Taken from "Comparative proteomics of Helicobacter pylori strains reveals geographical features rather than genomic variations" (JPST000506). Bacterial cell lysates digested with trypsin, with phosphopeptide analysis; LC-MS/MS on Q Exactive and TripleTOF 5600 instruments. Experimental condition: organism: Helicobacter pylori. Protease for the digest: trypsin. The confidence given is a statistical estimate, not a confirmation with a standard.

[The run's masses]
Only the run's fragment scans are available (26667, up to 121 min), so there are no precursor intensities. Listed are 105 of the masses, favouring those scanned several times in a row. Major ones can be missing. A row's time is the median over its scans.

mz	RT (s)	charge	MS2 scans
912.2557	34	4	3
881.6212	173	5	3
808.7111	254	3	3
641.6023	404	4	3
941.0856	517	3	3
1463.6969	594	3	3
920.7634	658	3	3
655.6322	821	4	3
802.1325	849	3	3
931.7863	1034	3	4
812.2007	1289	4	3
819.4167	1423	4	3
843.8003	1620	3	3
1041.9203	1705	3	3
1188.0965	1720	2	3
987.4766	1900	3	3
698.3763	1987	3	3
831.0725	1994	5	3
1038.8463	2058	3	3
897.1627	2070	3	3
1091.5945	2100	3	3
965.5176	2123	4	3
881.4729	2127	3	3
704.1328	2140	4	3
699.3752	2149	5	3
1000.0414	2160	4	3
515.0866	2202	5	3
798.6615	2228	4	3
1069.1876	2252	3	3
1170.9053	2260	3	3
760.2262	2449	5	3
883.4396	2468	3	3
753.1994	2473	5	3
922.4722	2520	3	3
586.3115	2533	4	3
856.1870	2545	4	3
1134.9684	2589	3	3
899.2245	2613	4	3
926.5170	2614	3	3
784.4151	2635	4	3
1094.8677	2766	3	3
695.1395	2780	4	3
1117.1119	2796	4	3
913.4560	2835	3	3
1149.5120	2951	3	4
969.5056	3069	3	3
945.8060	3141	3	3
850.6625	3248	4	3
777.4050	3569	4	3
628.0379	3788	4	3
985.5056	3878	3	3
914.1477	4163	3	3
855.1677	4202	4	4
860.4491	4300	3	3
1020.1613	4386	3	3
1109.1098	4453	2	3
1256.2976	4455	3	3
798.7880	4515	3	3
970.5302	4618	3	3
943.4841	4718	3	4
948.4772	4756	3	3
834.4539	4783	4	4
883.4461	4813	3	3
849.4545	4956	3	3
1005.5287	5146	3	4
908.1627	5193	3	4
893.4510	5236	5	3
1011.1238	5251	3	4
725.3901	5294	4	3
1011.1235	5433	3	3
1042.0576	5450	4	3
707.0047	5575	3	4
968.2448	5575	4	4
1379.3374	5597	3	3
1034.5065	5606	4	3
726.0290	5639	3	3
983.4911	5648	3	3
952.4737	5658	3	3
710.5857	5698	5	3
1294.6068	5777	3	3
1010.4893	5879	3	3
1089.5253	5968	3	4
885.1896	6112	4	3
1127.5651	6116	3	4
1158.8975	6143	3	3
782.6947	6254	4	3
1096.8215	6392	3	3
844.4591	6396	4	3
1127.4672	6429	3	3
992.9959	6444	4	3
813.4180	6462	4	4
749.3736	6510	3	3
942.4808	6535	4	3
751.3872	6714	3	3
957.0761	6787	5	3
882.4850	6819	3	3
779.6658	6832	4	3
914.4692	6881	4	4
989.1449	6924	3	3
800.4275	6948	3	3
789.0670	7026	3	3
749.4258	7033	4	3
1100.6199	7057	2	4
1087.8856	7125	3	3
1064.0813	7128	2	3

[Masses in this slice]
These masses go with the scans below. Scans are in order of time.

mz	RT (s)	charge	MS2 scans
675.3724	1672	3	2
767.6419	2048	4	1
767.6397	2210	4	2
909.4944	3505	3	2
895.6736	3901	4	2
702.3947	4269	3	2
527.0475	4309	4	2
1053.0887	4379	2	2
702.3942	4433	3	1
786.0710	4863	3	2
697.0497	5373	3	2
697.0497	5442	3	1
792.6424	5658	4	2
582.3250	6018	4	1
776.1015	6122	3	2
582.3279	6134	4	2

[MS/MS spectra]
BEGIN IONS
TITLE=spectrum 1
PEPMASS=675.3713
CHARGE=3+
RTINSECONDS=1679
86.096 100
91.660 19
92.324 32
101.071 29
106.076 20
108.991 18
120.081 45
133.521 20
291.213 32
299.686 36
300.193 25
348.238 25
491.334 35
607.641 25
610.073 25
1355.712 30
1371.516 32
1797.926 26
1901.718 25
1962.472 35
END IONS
Suggested sequence: no confident match

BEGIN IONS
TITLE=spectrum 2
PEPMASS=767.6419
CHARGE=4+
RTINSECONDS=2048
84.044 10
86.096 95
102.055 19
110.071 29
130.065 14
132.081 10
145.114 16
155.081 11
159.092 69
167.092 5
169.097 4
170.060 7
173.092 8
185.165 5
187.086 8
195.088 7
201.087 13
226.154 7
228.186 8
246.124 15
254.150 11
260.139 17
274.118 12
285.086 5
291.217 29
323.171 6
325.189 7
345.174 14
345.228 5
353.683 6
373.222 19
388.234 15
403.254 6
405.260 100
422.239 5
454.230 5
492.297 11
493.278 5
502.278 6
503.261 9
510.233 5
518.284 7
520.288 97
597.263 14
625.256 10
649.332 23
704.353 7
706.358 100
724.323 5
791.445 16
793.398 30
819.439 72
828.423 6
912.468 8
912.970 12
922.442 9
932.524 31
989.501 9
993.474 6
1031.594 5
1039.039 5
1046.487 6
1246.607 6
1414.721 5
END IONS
Suggested sequence: (itraq4)-QGDRSSQSPAGETASISSVSASAEGAVNK(itraq4) via the M+1 peak, 0.55 or (itraq4)-TLGM(ox)GSFGRVMLVRHQETGGHYAMK(itraq4), 0.05
Matched peaks (first sequence):
  291.217 y1
  405.260 y2
  1039.039 y21²⁺
  1246.607 b25²⁺
  388.234 y2-NH3
  345.174 internal-SVSA
  84.044 E-H2O immonium
  86.096 L/I immonium
  102.055 E immonium

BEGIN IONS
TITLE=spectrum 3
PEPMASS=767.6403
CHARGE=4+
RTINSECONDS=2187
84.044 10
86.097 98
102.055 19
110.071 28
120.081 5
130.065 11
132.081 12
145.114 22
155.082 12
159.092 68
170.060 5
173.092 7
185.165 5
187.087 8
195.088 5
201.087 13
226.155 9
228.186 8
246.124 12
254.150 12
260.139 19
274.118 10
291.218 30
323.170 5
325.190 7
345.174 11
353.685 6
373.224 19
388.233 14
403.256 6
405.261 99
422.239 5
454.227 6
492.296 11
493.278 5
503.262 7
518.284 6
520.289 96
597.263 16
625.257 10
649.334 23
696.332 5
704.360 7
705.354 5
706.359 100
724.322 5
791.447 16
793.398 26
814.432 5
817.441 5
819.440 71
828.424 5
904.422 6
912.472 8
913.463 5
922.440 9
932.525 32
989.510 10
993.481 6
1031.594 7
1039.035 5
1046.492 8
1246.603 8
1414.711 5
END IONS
Suggested sequence: (itraq4)-QGDRSSQSPAGETASISSVSASAEGAVNK(itraq4) via the M+1 peak, 0.50 or (itraq4)-QGDRSSQ(deam)SPAGETASISSVSASAEGAVNK(itraq4), 0.05
Matched peaks (first sequence):
  291.218 y1
  405.261 y2
  1039.035 y21²⁺
  1246.603 b25²⁺
  388.233 y2-NH3
  345.174 internal-SVSA
  84.044 E-H2O immonium
  86.097 L/I immonium
  102.055 E immonium

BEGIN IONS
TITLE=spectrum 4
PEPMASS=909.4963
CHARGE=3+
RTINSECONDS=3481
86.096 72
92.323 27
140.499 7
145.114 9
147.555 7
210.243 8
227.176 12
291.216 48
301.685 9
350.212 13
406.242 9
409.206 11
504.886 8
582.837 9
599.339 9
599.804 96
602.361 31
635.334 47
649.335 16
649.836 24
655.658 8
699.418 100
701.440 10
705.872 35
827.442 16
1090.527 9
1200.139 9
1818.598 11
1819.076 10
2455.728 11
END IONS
Suggested sequence: (itraq4)-FHGILDQGEGVLIIFDEPPVDK(itraq4), 0.90
Matched peaks:
  291.216 y1
  406.242 y2
  602.361 y4
  301.685 y4²⁺
  699.418 y5
  350.212 y5²⁺
  599.339 b4
  827.442 b6
  599.804 b10²⁺
  649.335 b11²⁺
  705.872 b12²⁺
  227.176 internal-IL
  409.206 internal-PPVD
  86.096 L/I immonium
  649.836 b11²⁺ isotope

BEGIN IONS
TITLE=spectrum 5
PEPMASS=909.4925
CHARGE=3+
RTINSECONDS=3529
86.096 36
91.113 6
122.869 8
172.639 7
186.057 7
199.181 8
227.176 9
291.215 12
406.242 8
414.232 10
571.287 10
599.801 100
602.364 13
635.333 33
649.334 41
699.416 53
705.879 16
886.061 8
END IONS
The same precursor as scan 4. Recurring here: that scan's b10²⁺, b11²⁺, b12²⁺, y1, y2, y4 and y5.
Suggested sequence: (itraq4)-FHGILDQGEGVLIIFDEPPVDK(itraq4), 0.90
Matched peaks:
  291.215 y1
  406.242 y2
  602.364 y4
  699.416 y5
  414.232 b6²⁺
  571.287 b9²⁺
  599.801 b10²⁺
  649.334 b11²⁺
  705.879 b12²⁺
  199.181 internal-IL-CO
  227.176 internal-IL
  86.096 L/I immonium

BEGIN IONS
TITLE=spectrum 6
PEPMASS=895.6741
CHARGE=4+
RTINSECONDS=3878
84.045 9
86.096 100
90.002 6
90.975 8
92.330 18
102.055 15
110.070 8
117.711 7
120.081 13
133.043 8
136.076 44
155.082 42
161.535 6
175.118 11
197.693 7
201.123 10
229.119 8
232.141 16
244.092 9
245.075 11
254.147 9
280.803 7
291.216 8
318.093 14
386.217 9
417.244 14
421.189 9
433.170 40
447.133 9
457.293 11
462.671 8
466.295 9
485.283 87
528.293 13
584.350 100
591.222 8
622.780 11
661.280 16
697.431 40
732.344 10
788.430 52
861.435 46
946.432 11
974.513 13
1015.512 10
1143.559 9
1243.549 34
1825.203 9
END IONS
Suggested sequence: (itraq4)-SPGVVISDDEPGYDLDLFC(cam)IPNHYAEDLER, 0.90
Matched peaks:
  175.118 y1
  417.244 y3
  732.344 y6
  1243.549 y10
  946.432 y15²⁺
  232.141 b1
  386.217 b3
  485.283 b4
  584.350 b5
  697.431 b6
  1143.559 b10
  155.082 internal-PG
  201.123 internal-IS
  229.119 internal-DL
  245.075 internal-DE
  254.147 internal-PGV
  318.093 internal-SDD
  421.189 internal-LFC(cam)
  433.170 internal-PGYD
  447.133 internal-SDDE
  661.280 internal-PGYDLD
  84.045 E-H2O immonium
  86.096 L/I immonium
  102.055 E immonium
  110.070 H immonium
  120.081 F immonium
  133.043 C(cam) immonium
  136.076 Y immonium

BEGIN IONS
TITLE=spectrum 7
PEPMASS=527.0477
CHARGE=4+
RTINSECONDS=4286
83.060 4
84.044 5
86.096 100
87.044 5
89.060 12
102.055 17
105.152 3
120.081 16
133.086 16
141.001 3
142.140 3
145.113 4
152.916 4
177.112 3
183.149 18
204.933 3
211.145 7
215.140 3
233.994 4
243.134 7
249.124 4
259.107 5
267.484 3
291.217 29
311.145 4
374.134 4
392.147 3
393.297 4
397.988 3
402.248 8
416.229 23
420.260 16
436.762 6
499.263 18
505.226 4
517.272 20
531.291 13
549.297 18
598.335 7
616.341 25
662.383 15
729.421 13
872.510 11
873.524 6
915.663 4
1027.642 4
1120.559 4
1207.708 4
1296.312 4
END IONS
Suggested sequence: (itraq4)-VGDTVIEFDLPLLEEK(itraq4), 0.99
Matched peaks:
  291.217 y1
  420.260 y2
  549.297 y3
  662.383 y4
  872.510 y6
  436.762 y6²⁺
  416.229 b3
  517.272 b4
  616.341 b5
  729.421 b6
  1120.559 b9
  402.248 y2-H2O
  531.291 y3-H2O
  499.263 b4-H2O
  598.335 b5-H2O
  183.149 internal-LP-CO
  211.145 internal-LP
  215.140 internal-IE-CO
  243.134 internal-IE
  374.134 internal-EFD-H2O
  392.147 internal-EFD
  505.226 internal-IEFD
  84.044 E-H2O immonium
  86.096 L/I immonium
  102.055 E immonium
  120.081 F immonium

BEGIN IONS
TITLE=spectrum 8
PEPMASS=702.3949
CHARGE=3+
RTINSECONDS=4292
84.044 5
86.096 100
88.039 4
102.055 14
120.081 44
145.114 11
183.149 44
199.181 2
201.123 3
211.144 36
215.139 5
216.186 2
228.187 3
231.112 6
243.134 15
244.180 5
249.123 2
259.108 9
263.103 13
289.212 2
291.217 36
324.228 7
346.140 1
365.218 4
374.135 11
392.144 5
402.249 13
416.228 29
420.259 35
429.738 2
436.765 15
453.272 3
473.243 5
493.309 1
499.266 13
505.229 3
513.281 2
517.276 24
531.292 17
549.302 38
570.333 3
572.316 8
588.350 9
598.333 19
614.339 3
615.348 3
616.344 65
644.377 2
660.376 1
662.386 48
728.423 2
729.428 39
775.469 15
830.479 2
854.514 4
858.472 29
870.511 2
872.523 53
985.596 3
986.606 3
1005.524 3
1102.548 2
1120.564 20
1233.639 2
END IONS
The same neutral mass as scan 7, at another charge and at about the same time. The peaks in common include scan 7's b6, b9, y1, y2, y3, y4, y6 and y6²⁺.
Suggested sequence: (itraq4)-VGDTVIEFDLPLLEEK(itraq4), 0.99
Matched peaks:
  291.217 y1
  420.259 y2
  549.302 y3
  662.386 y4
  775.469 y5
  872.523 y6
  436.765 y6²⁺
  493.309 y7²⁺
  244.180 b1
  416.228 b3
  517.276 b4
  616.344 b5
  729.428 b6
  858.472 b7
  1120.564 b9
  402.249 y2-H2O
  531.292 y3-H2O
  644.377 y4-H2O
  854.514 y6-H2O
  615.348 y9-H2O²⁺
  499.266 b4-H2O
  598.333 b5-H2O
  1102.548 b9-H2O
  216.186 a1
  588.350 a5
  830.479 a7
  183.149 internal-LP-CO
  201.123 internal-TV
  211.144 internal-LP
  215.139 internal-IE-CO
  243.134 internal-IE
  263.103 internal-FD
  324.228 internal-LPL
  374.135 internal-EFD-H2O
  392.144 internal-EFD
  453.272 internal-PLLE
  473.243 internal-FDLP
  505.229 internal-IEFD
  84.044 E-H2O immonium
  86.096 L/I immonium
  88.039 D immonium
  102.055 E immonium
  120.081 F immonium

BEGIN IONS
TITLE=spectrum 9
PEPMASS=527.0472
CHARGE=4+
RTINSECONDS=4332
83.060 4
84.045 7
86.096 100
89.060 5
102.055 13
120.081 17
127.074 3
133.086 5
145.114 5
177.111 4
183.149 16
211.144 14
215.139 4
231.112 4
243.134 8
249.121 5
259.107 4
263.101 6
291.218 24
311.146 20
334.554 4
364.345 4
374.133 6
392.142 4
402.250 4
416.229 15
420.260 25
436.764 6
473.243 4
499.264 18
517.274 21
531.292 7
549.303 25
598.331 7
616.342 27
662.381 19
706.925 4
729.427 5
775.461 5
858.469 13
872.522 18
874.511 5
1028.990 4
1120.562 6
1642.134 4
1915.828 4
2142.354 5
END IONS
The same precursor as scan 7. Shared peaks include scan 7's b6, b9, y1, y2, y3, y4, y6 and y6²⁺.
Suggested sequence: (itraq4)-VGDTVIEFDLPLLEEK(itraq4), 0.99
Matched peaks:
  291.218 y1
  420.260 y2
  549.303 y3
  662.381 y4
  775.461 y5
  872.522 y6
  436.764 y6²⁺
  416.229 b3
  517.274 b4
  616.342 b5
  729.427 b6
  858.469 b7
  1120.562 b9
  402.250 y2-H2O
  531.292 y3-H2O
  499.264 b4-H2O
  598.331 b5-H2O
  183.149 internal-LP-CO
  211.144 internal-LP
  215.139 internal-IE-CO
  243.134 internal-IE
  263.101 internal-FD
  473.243 internal-FDLP
  84.045 E-H2O immonium
  86.096 L/I immonium
  102.055 E immonium
  120.081 F immonium

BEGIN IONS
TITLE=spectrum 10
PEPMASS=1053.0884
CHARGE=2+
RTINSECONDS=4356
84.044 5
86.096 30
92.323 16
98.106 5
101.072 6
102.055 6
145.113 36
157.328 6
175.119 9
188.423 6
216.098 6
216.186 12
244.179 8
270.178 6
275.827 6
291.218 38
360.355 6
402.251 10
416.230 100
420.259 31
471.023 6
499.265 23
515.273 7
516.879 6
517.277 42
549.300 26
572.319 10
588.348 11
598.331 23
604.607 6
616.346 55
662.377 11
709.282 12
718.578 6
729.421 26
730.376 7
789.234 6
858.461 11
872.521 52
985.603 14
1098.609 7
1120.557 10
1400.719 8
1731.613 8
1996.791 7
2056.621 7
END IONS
Same neutral mass as scan 7, in a different charge state. Recurring here: that scan's b5, b6, b9, y1, y2, y3, y4 and y6.
Suggested sequence: (itraq4)-VGDTVIEFDLPLLEEK(itraq4), 0.99
Matched peaks:
  291.218 y1
  420.259 y2
  549.300 y3
  662.377 y4
  872.521 y6
  985.603 y7
  244.179 b1
  416.230 b3
  517.277 b4
  616.346 b5
  729.421 b6
  858.461 b7
  1120.557 b9
  402.251 y2-H2O
  499.265 b4-H2O
  598.331 b5-H2O
  216.186 a1
  588.348 a5
  84.044 E-H2O immonium
  86.096 L/I immonium
  102.055 E immonium

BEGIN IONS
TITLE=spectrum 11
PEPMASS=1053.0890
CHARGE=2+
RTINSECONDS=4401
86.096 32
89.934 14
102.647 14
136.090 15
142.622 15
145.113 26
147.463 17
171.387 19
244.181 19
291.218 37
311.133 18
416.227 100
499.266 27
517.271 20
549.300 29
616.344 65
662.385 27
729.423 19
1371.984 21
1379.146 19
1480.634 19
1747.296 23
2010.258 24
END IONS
The same neutral mass as scan 8, at another charge, but 2 min later. Recurring here: scan 8's b1, b3, b4, b5, b6, y1, y3 and y4.
Suggested sequence: (itraq4)-VGDTVIEFDLPLLEEK(itraq4), 0.99
Matched peaks:
  291.218 y1
  549.300 y3
  662.385 y4
  244.181 b1
  416.227 b3
  517.271 b4
  616.344 b5
  729.423 b6
  499.266 b4-H2O
  86.096 L/I immonium

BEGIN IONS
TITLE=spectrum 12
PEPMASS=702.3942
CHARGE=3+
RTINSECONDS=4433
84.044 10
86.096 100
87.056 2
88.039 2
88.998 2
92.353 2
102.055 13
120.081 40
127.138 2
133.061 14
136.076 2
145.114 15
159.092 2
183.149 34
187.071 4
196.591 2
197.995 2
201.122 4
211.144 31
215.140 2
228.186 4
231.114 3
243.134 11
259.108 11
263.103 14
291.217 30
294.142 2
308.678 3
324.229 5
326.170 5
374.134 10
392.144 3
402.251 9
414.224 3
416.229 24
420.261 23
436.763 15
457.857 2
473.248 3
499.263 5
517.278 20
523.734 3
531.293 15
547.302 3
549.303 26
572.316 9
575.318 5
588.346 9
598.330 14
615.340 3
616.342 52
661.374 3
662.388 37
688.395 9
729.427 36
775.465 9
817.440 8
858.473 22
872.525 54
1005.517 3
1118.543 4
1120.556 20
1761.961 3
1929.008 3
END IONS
Same neutral mass as scan 7, at another charge, but 2 min later. Shared peaks include that scan's b6, b9, y1, y2, y3, y4, y6 and y6²⁺.
Suggested sequence: (itraq4)-VGDTVIEFDLPLLEEK(itraq4), 0.99
Matched peaks:
  291.217 y1
  420.261 y2
  549.303 y3
  662.388 y4
  775.465 y5
  872.525 y6
  436.763 y6²⁺
  416.229 b3
  517.278 b4
  616.342 b5
  729.427 b6
  858.473 b7
  1120.556 b9
  402.251 y2-H2O
  531.293 y3-H2O
  615.340 y9-H2O²⁺
  499.263 b4-H2O
  598.330 b5-H2O
  588.346 a5
  183.149 internal-LP-CO
  201.122 internal-TV
  211.144 internal-LP
  215.140 internal-IE-CO
  243.134 internal-IE
  263.103 internal-FD
  324.229 internal-LPL
  326.170 internal-DLP
  84.044 E-H2O immonium
  86.096 L/I immonium
  88.039 D immonium
  102.055 E immonium
  120.081 F immonium

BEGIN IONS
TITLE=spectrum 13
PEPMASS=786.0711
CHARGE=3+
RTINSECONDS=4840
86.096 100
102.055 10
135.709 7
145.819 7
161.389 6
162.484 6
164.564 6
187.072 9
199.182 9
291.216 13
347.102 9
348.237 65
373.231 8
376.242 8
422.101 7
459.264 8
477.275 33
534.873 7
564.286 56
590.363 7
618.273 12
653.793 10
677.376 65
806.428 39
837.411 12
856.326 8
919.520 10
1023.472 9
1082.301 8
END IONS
Suggested sequence: (itraq4)-GAGAYIC(cam)GEETALIESIEGK(itraq4), 0.99
Matched peaks:
  291.216 y1
  348.237 y2
  477.275 y3
  590.363 y4
  806.428 y6
  919.520 y7
  564.286 b5
  677.376 b6
  837.411 b7
  1023.472 b9
  459.264 y3-H2O
  187.072 internal-GE
  347.102 internal-C(cam)GE
  86.096 L/I immonium
  102.055 E immonium

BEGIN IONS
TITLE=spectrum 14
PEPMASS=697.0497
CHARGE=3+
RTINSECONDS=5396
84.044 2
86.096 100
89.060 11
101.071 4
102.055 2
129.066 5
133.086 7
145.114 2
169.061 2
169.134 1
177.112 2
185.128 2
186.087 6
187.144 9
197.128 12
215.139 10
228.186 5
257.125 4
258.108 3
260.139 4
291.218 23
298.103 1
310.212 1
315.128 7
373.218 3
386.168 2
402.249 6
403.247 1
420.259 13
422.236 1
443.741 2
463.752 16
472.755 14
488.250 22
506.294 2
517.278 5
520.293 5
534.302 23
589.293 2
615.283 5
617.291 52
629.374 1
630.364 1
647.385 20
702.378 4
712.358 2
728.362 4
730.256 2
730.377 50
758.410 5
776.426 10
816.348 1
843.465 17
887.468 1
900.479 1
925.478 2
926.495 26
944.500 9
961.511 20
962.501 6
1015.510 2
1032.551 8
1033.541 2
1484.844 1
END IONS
Suggested sequence: (itraq4)-DLDEIITIAGQELNEK(itraq4), 0.99
Matched peaks:
  291.218 y1
  420.259 y2
  534.302 y3
  647.385 y4
  776.426 y5
  961.511 y7
  1032.551 y8
  260.139 b1
  373.218 b2
  488.250 b3
  617.291 b4
  730.377 b5
  843.465 b6
  944.500 b7
  402.249 y2-H2O
  517.278 y3-NH3
  629.374 y4-H2O
  630.364 y4-NH3
  758.410 y5-H2O
  887.468 y6-NH3
  443.741 y6-H2O²⁺
  1015.510 y8-NH3
  712.358 b5-H2O
  926.495 b7-H2O
  702.378 a5
  129.066 internal-AG
  185.128 internal-IA
  186.087 internal-GQ
  187.144 internal-IT-CO
  197.128 internal-IT-H2O
  215.139 internal-IT
  257.125 internal-AGQ
  258.108 internal-QE
  315.128 internal-GQE
  386.168 internal-AGQE
  84.044 E-H2O immonium
  86.096 L/I immonium
  101.071 Q immonium
  102.055 E immonium

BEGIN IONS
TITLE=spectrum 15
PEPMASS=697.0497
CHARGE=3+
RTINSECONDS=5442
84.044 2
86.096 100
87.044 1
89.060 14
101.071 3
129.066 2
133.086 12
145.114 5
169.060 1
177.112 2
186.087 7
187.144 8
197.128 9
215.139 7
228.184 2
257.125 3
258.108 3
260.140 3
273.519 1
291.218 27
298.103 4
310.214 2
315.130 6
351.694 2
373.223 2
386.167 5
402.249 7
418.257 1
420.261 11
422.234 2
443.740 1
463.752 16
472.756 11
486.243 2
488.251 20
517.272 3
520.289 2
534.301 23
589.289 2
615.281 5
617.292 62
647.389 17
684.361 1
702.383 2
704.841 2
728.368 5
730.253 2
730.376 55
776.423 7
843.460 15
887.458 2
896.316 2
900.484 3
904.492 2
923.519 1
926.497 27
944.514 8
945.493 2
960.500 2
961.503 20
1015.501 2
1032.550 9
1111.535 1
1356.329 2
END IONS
Same precursor as scan 14. Recurring here: scan 14's b7, y1, y2, y3, y4, y5, y7 and y8.
Suggested sequence: (itraq4)-DLDEIITIAGQELNEK(itraq4), 0.99
Matched peaks:
  291.218 y1
  420.261 y2
  534.301 y3
  647.389 y4
  776.423 y5
  904.492 y6
  961.503 y7
  1032.550 y8
  260.140 b1
  373.223 b2
  488.251 b3
  617.292 b4
  730.376 b5
  843.460 b6
  944.514 b7
  402.249 y2-H2O
  517.272 y3-NH3
  887.458 y6-NH3
  443.740 y6-H2O²⁺
  472.756 y7-NH3²⁺
  926.497 b7-H2O
  702.383 a5
  129.066 internal-AG
  186.087 internal-GQ
  187.144 internal-IT-CO
  197.128 internal-IT-H2O
  215.139 internal-IT
  257.125 internal-AGQ
  258.108 internal-QE
  315.130 internal-GQE
  386.167 internal-AGQE
  84.044 E-H2O immonium
  86.096 L/I immonium
  101.071 Q immonium

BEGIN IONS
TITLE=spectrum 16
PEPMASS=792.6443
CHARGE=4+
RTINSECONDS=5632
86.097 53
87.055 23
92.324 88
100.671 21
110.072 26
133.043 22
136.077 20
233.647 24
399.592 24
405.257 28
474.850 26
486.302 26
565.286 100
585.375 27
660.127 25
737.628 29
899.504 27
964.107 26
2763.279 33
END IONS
Suggested sequence: (itraq4)-ELVVNC(cam)C(cam)TEFIHLISSEANEIC(cam)NK(itraq4), 0.60
Matched peaks:
  405.257 y2
  565.286 y3
  486.302 b3
  585.375 b4
  2763.279 b22
  86.097 L/I immonium
  87.055 N immonium
  110.072 H immonium
  133.043 C(cam) immonium

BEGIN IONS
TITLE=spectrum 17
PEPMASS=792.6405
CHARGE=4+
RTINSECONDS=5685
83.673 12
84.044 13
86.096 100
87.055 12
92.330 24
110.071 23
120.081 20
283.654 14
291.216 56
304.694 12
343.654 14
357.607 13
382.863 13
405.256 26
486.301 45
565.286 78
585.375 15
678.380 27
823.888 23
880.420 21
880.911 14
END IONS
Suggested sequence: (itraq4)-ELVVNC(cam)C(cam)TEFIHLISSEANEIC(cam)NK(itraq4), 0.90
Matched peaks:
  291.216 y1
  405.256 y2
  565.286 y3
  678.380 y4
  486.301 b3
  585.375 b4
  823.888 b12²⁺
  880.420 b13²⁺
  84.044 E-H2O immonium
  86.096 L/I immonium
  87.055 N immonium
  110.071 H immonium
  120.081 F immonium

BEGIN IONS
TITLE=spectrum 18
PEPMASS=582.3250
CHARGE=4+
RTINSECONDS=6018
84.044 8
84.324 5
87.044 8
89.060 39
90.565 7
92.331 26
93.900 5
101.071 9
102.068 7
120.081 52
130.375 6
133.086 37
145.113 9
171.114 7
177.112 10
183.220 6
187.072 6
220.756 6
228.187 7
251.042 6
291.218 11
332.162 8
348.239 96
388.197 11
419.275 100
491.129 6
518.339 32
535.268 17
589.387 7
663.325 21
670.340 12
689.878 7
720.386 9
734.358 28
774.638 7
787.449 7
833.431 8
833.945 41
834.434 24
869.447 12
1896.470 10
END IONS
Suggested sequence: (itraq4)-DAGFQAFADK(itraq4)VLDAAVAGK(itraq4), 0.99
Matched peaks:
  291.218 y1
  348.239 y2
  419.275 y3
  518.339 y4
  589.387 y5
  388.197 b3
  535.268 b4
  663.325 b5
  734.358 b6
  670.340 b10²⁺
  833.945 b13²⁺
  869.447 b14²⁺
  171.114 internal-AV
  187.072 internal-AD
  84.044 Q-NH3 immonium
  101.071 Q immonium
  120.081 F immonium

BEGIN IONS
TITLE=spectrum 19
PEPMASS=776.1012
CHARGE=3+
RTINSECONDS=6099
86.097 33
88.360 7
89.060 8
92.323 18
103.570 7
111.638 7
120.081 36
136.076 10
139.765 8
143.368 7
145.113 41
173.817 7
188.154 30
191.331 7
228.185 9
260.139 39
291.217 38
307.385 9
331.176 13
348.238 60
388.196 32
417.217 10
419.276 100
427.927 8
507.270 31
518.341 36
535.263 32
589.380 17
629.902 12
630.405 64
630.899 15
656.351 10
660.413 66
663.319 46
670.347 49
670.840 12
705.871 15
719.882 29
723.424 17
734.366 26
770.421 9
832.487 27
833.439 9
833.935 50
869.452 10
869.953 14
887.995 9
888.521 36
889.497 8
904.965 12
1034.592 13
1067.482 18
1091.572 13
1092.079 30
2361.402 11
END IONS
The same neutral mass as scan 18, in a different charge state. Shared peaks include scan 18's b10²⁺, b13²⁺, b14²⁺, y1, y2, y3, y4 and y5.
Suggested sequence: (itraq4)-DAGFQAFADK(itraq4)VLDAAVAGK(itraq4), 0.99
Matched peaks:
  291.217 y1
  348.238 y2
  419.276 y3
  518.341 y4
  589.380 y5
  660.413 y6
  888.521 y8
  630.405 y10²⁺
  723.424 y12²⁺
  832.487 y14²⁺
  260.139 b1
  331.176 b2
  388.196 b3
  535.263 b4
  663.319 b5
  734.366 b6
  1067.482 b9
  670.347 b10²⁺
  719.882 b11²⁺
  833.935 b13²⁺
  869.452 b14²⁺
  904.965 b15²⁺
  887.995 y15-NH3²⁺
  507.270 a4
  770.421 prec-NH3³⁺
  86.097 L/I immonium
  120.081 F immonium
  869.953 b14²⁺ isotope

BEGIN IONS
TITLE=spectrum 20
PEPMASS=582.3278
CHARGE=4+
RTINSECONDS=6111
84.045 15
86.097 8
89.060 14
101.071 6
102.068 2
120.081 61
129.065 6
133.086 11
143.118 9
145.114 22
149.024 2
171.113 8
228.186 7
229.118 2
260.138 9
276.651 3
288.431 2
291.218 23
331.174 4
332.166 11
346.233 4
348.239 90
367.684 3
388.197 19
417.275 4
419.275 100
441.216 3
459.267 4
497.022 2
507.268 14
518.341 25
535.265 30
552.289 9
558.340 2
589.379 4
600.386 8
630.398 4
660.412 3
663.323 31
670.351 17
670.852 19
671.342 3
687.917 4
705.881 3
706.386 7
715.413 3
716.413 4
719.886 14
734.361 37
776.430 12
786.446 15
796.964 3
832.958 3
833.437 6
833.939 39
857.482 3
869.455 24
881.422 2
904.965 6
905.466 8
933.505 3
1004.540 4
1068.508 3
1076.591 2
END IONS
Same neutral mass as scan 19, at another charge and at about the same time. The peaks in common include that scan's b15²⁺, y1, y2, y3, y4, y5, y6 and y10²⁺.
Suggested sequence: (itraq4)-DAGFQAFADK(itraq4)VLDAAVAGK(itraq4), 0.99
Matched peaks:
  291.218 y1
  348.239 y2
  419.275 y3
  518.341 y4
  589.379 y5
  660.412 y6
  630.398 y10²⁺
  687.917 y11²⁺
  796.964 y13²⁺
  260.138 b1
  331.174 b2
  388.197 b3
  535.265 b4
  663.323 b5
  734.361 b6
  881.422 b7
  670.351 b10²⁺
  719.886 b11²⁺
  776.430 b12²⁺
  833.939 b13²⁺
  869.455 b14²⁺
  904.965 b15²⁺
  507.268 a4
  129.065 internal-AG
  143.118 internal-AV-CO
  171.113 internal-AV
  229.118 internal-LD
  459.267 internal-ADK(itraq4)
  558.340 internal-ADK(itraq4)V
  600.386 internal-DK(itraq4)VL
  84.045 Q-NH3 immonium
  86.097 L/I immonium
  101.071 Q immonium
  120.081 F immonium
  670.852 b10²⁺ isotope
  905.466 b15²⁺ isotope

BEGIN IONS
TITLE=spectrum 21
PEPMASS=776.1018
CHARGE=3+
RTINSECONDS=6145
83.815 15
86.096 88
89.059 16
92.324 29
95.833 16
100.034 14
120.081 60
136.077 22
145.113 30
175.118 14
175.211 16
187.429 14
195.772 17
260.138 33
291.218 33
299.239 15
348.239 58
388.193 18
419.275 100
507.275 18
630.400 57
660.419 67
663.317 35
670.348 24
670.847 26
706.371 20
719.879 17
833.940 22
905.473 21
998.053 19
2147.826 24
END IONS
The same neutral mass as scan 20, at another charge. Shared peaks include that scan's b10²⁺, b11²⁺, b13²⁺, y1, y2, y3, y6 and y10²⁺.
Suggested sequence: (itraq4)-DAGFQAFADK(itraq4)VLDAAVAGK(itraq4), 0.99
Matched peaks:
  291.218 y1
  348.239 y2
  419.275 y3
  660.419 y6
  630.400 y10²⁺
  260.138 b1
  388.193 b3
  663.317 b5
  670.348 b10²⁺
  719.879 b11²⁺
  833.940 b13²⁺
  86.096 L/I immonium
  120.081 F immonium
  670.847 b10²⁺ isotope

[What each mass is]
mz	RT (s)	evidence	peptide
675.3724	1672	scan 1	unknown
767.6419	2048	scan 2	(itraq4)-QGDRSSQSPAGETASISSVSASAEGAVNK(itraq4) via the M+1 peak (uncertain)
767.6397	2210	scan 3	(itraq4)-QGDRSSQSPAGETASISSVSASAEGAVNK(itraq4) via the M+1 peak (uncertain)
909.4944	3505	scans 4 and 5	(itraq4)-FHGILDQGEGVLIIFDEPPVDK(itraq4)
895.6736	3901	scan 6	(itraq4)-SPGVVISDDEPGYDLDLFC(cam)IPNHYAEDLER
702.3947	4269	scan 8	(itraq4)-VGDTVIEFDLPLLEEK(itraq4)
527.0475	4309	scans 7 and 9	(itraq4)-VGDTVIEFDLPLLEEK(itraq4)
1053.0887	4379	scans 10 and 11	(itraq4)-VGDTVIEFDLPLLEEK(itraq4)
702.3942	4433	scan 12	(itraq4)-VGDTVIEFDLPLLEEK(itraq4)
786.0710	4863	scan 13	(itraq4)-GAGAYIC(cam)GEETALIESIEGK(itraq4)
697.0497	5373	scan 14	(itraq4)-DLDEIITIAGQELNEK(itraq4)
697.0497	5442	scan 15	(itraq4)-DLDEIITIAGQELNEK(itraq4)
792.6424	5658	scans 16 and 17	(itraq4)-ELVVNC(cam)C(cam)TEFIHLISSEANEIC(cam)NK(itraq4)
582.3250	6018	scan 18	(itraq4)-DAGFQAFADK(itraq4)VLDAAVAGK(itraq4)
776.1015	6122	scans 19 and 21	(itraq4)-DAGFQAFADK(itraq4)VLDAAVAGK(itraq4)
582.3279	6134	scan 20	(itraq4)-DAGFQAFADK(itraq4)VLDAAVAGK(itraq4)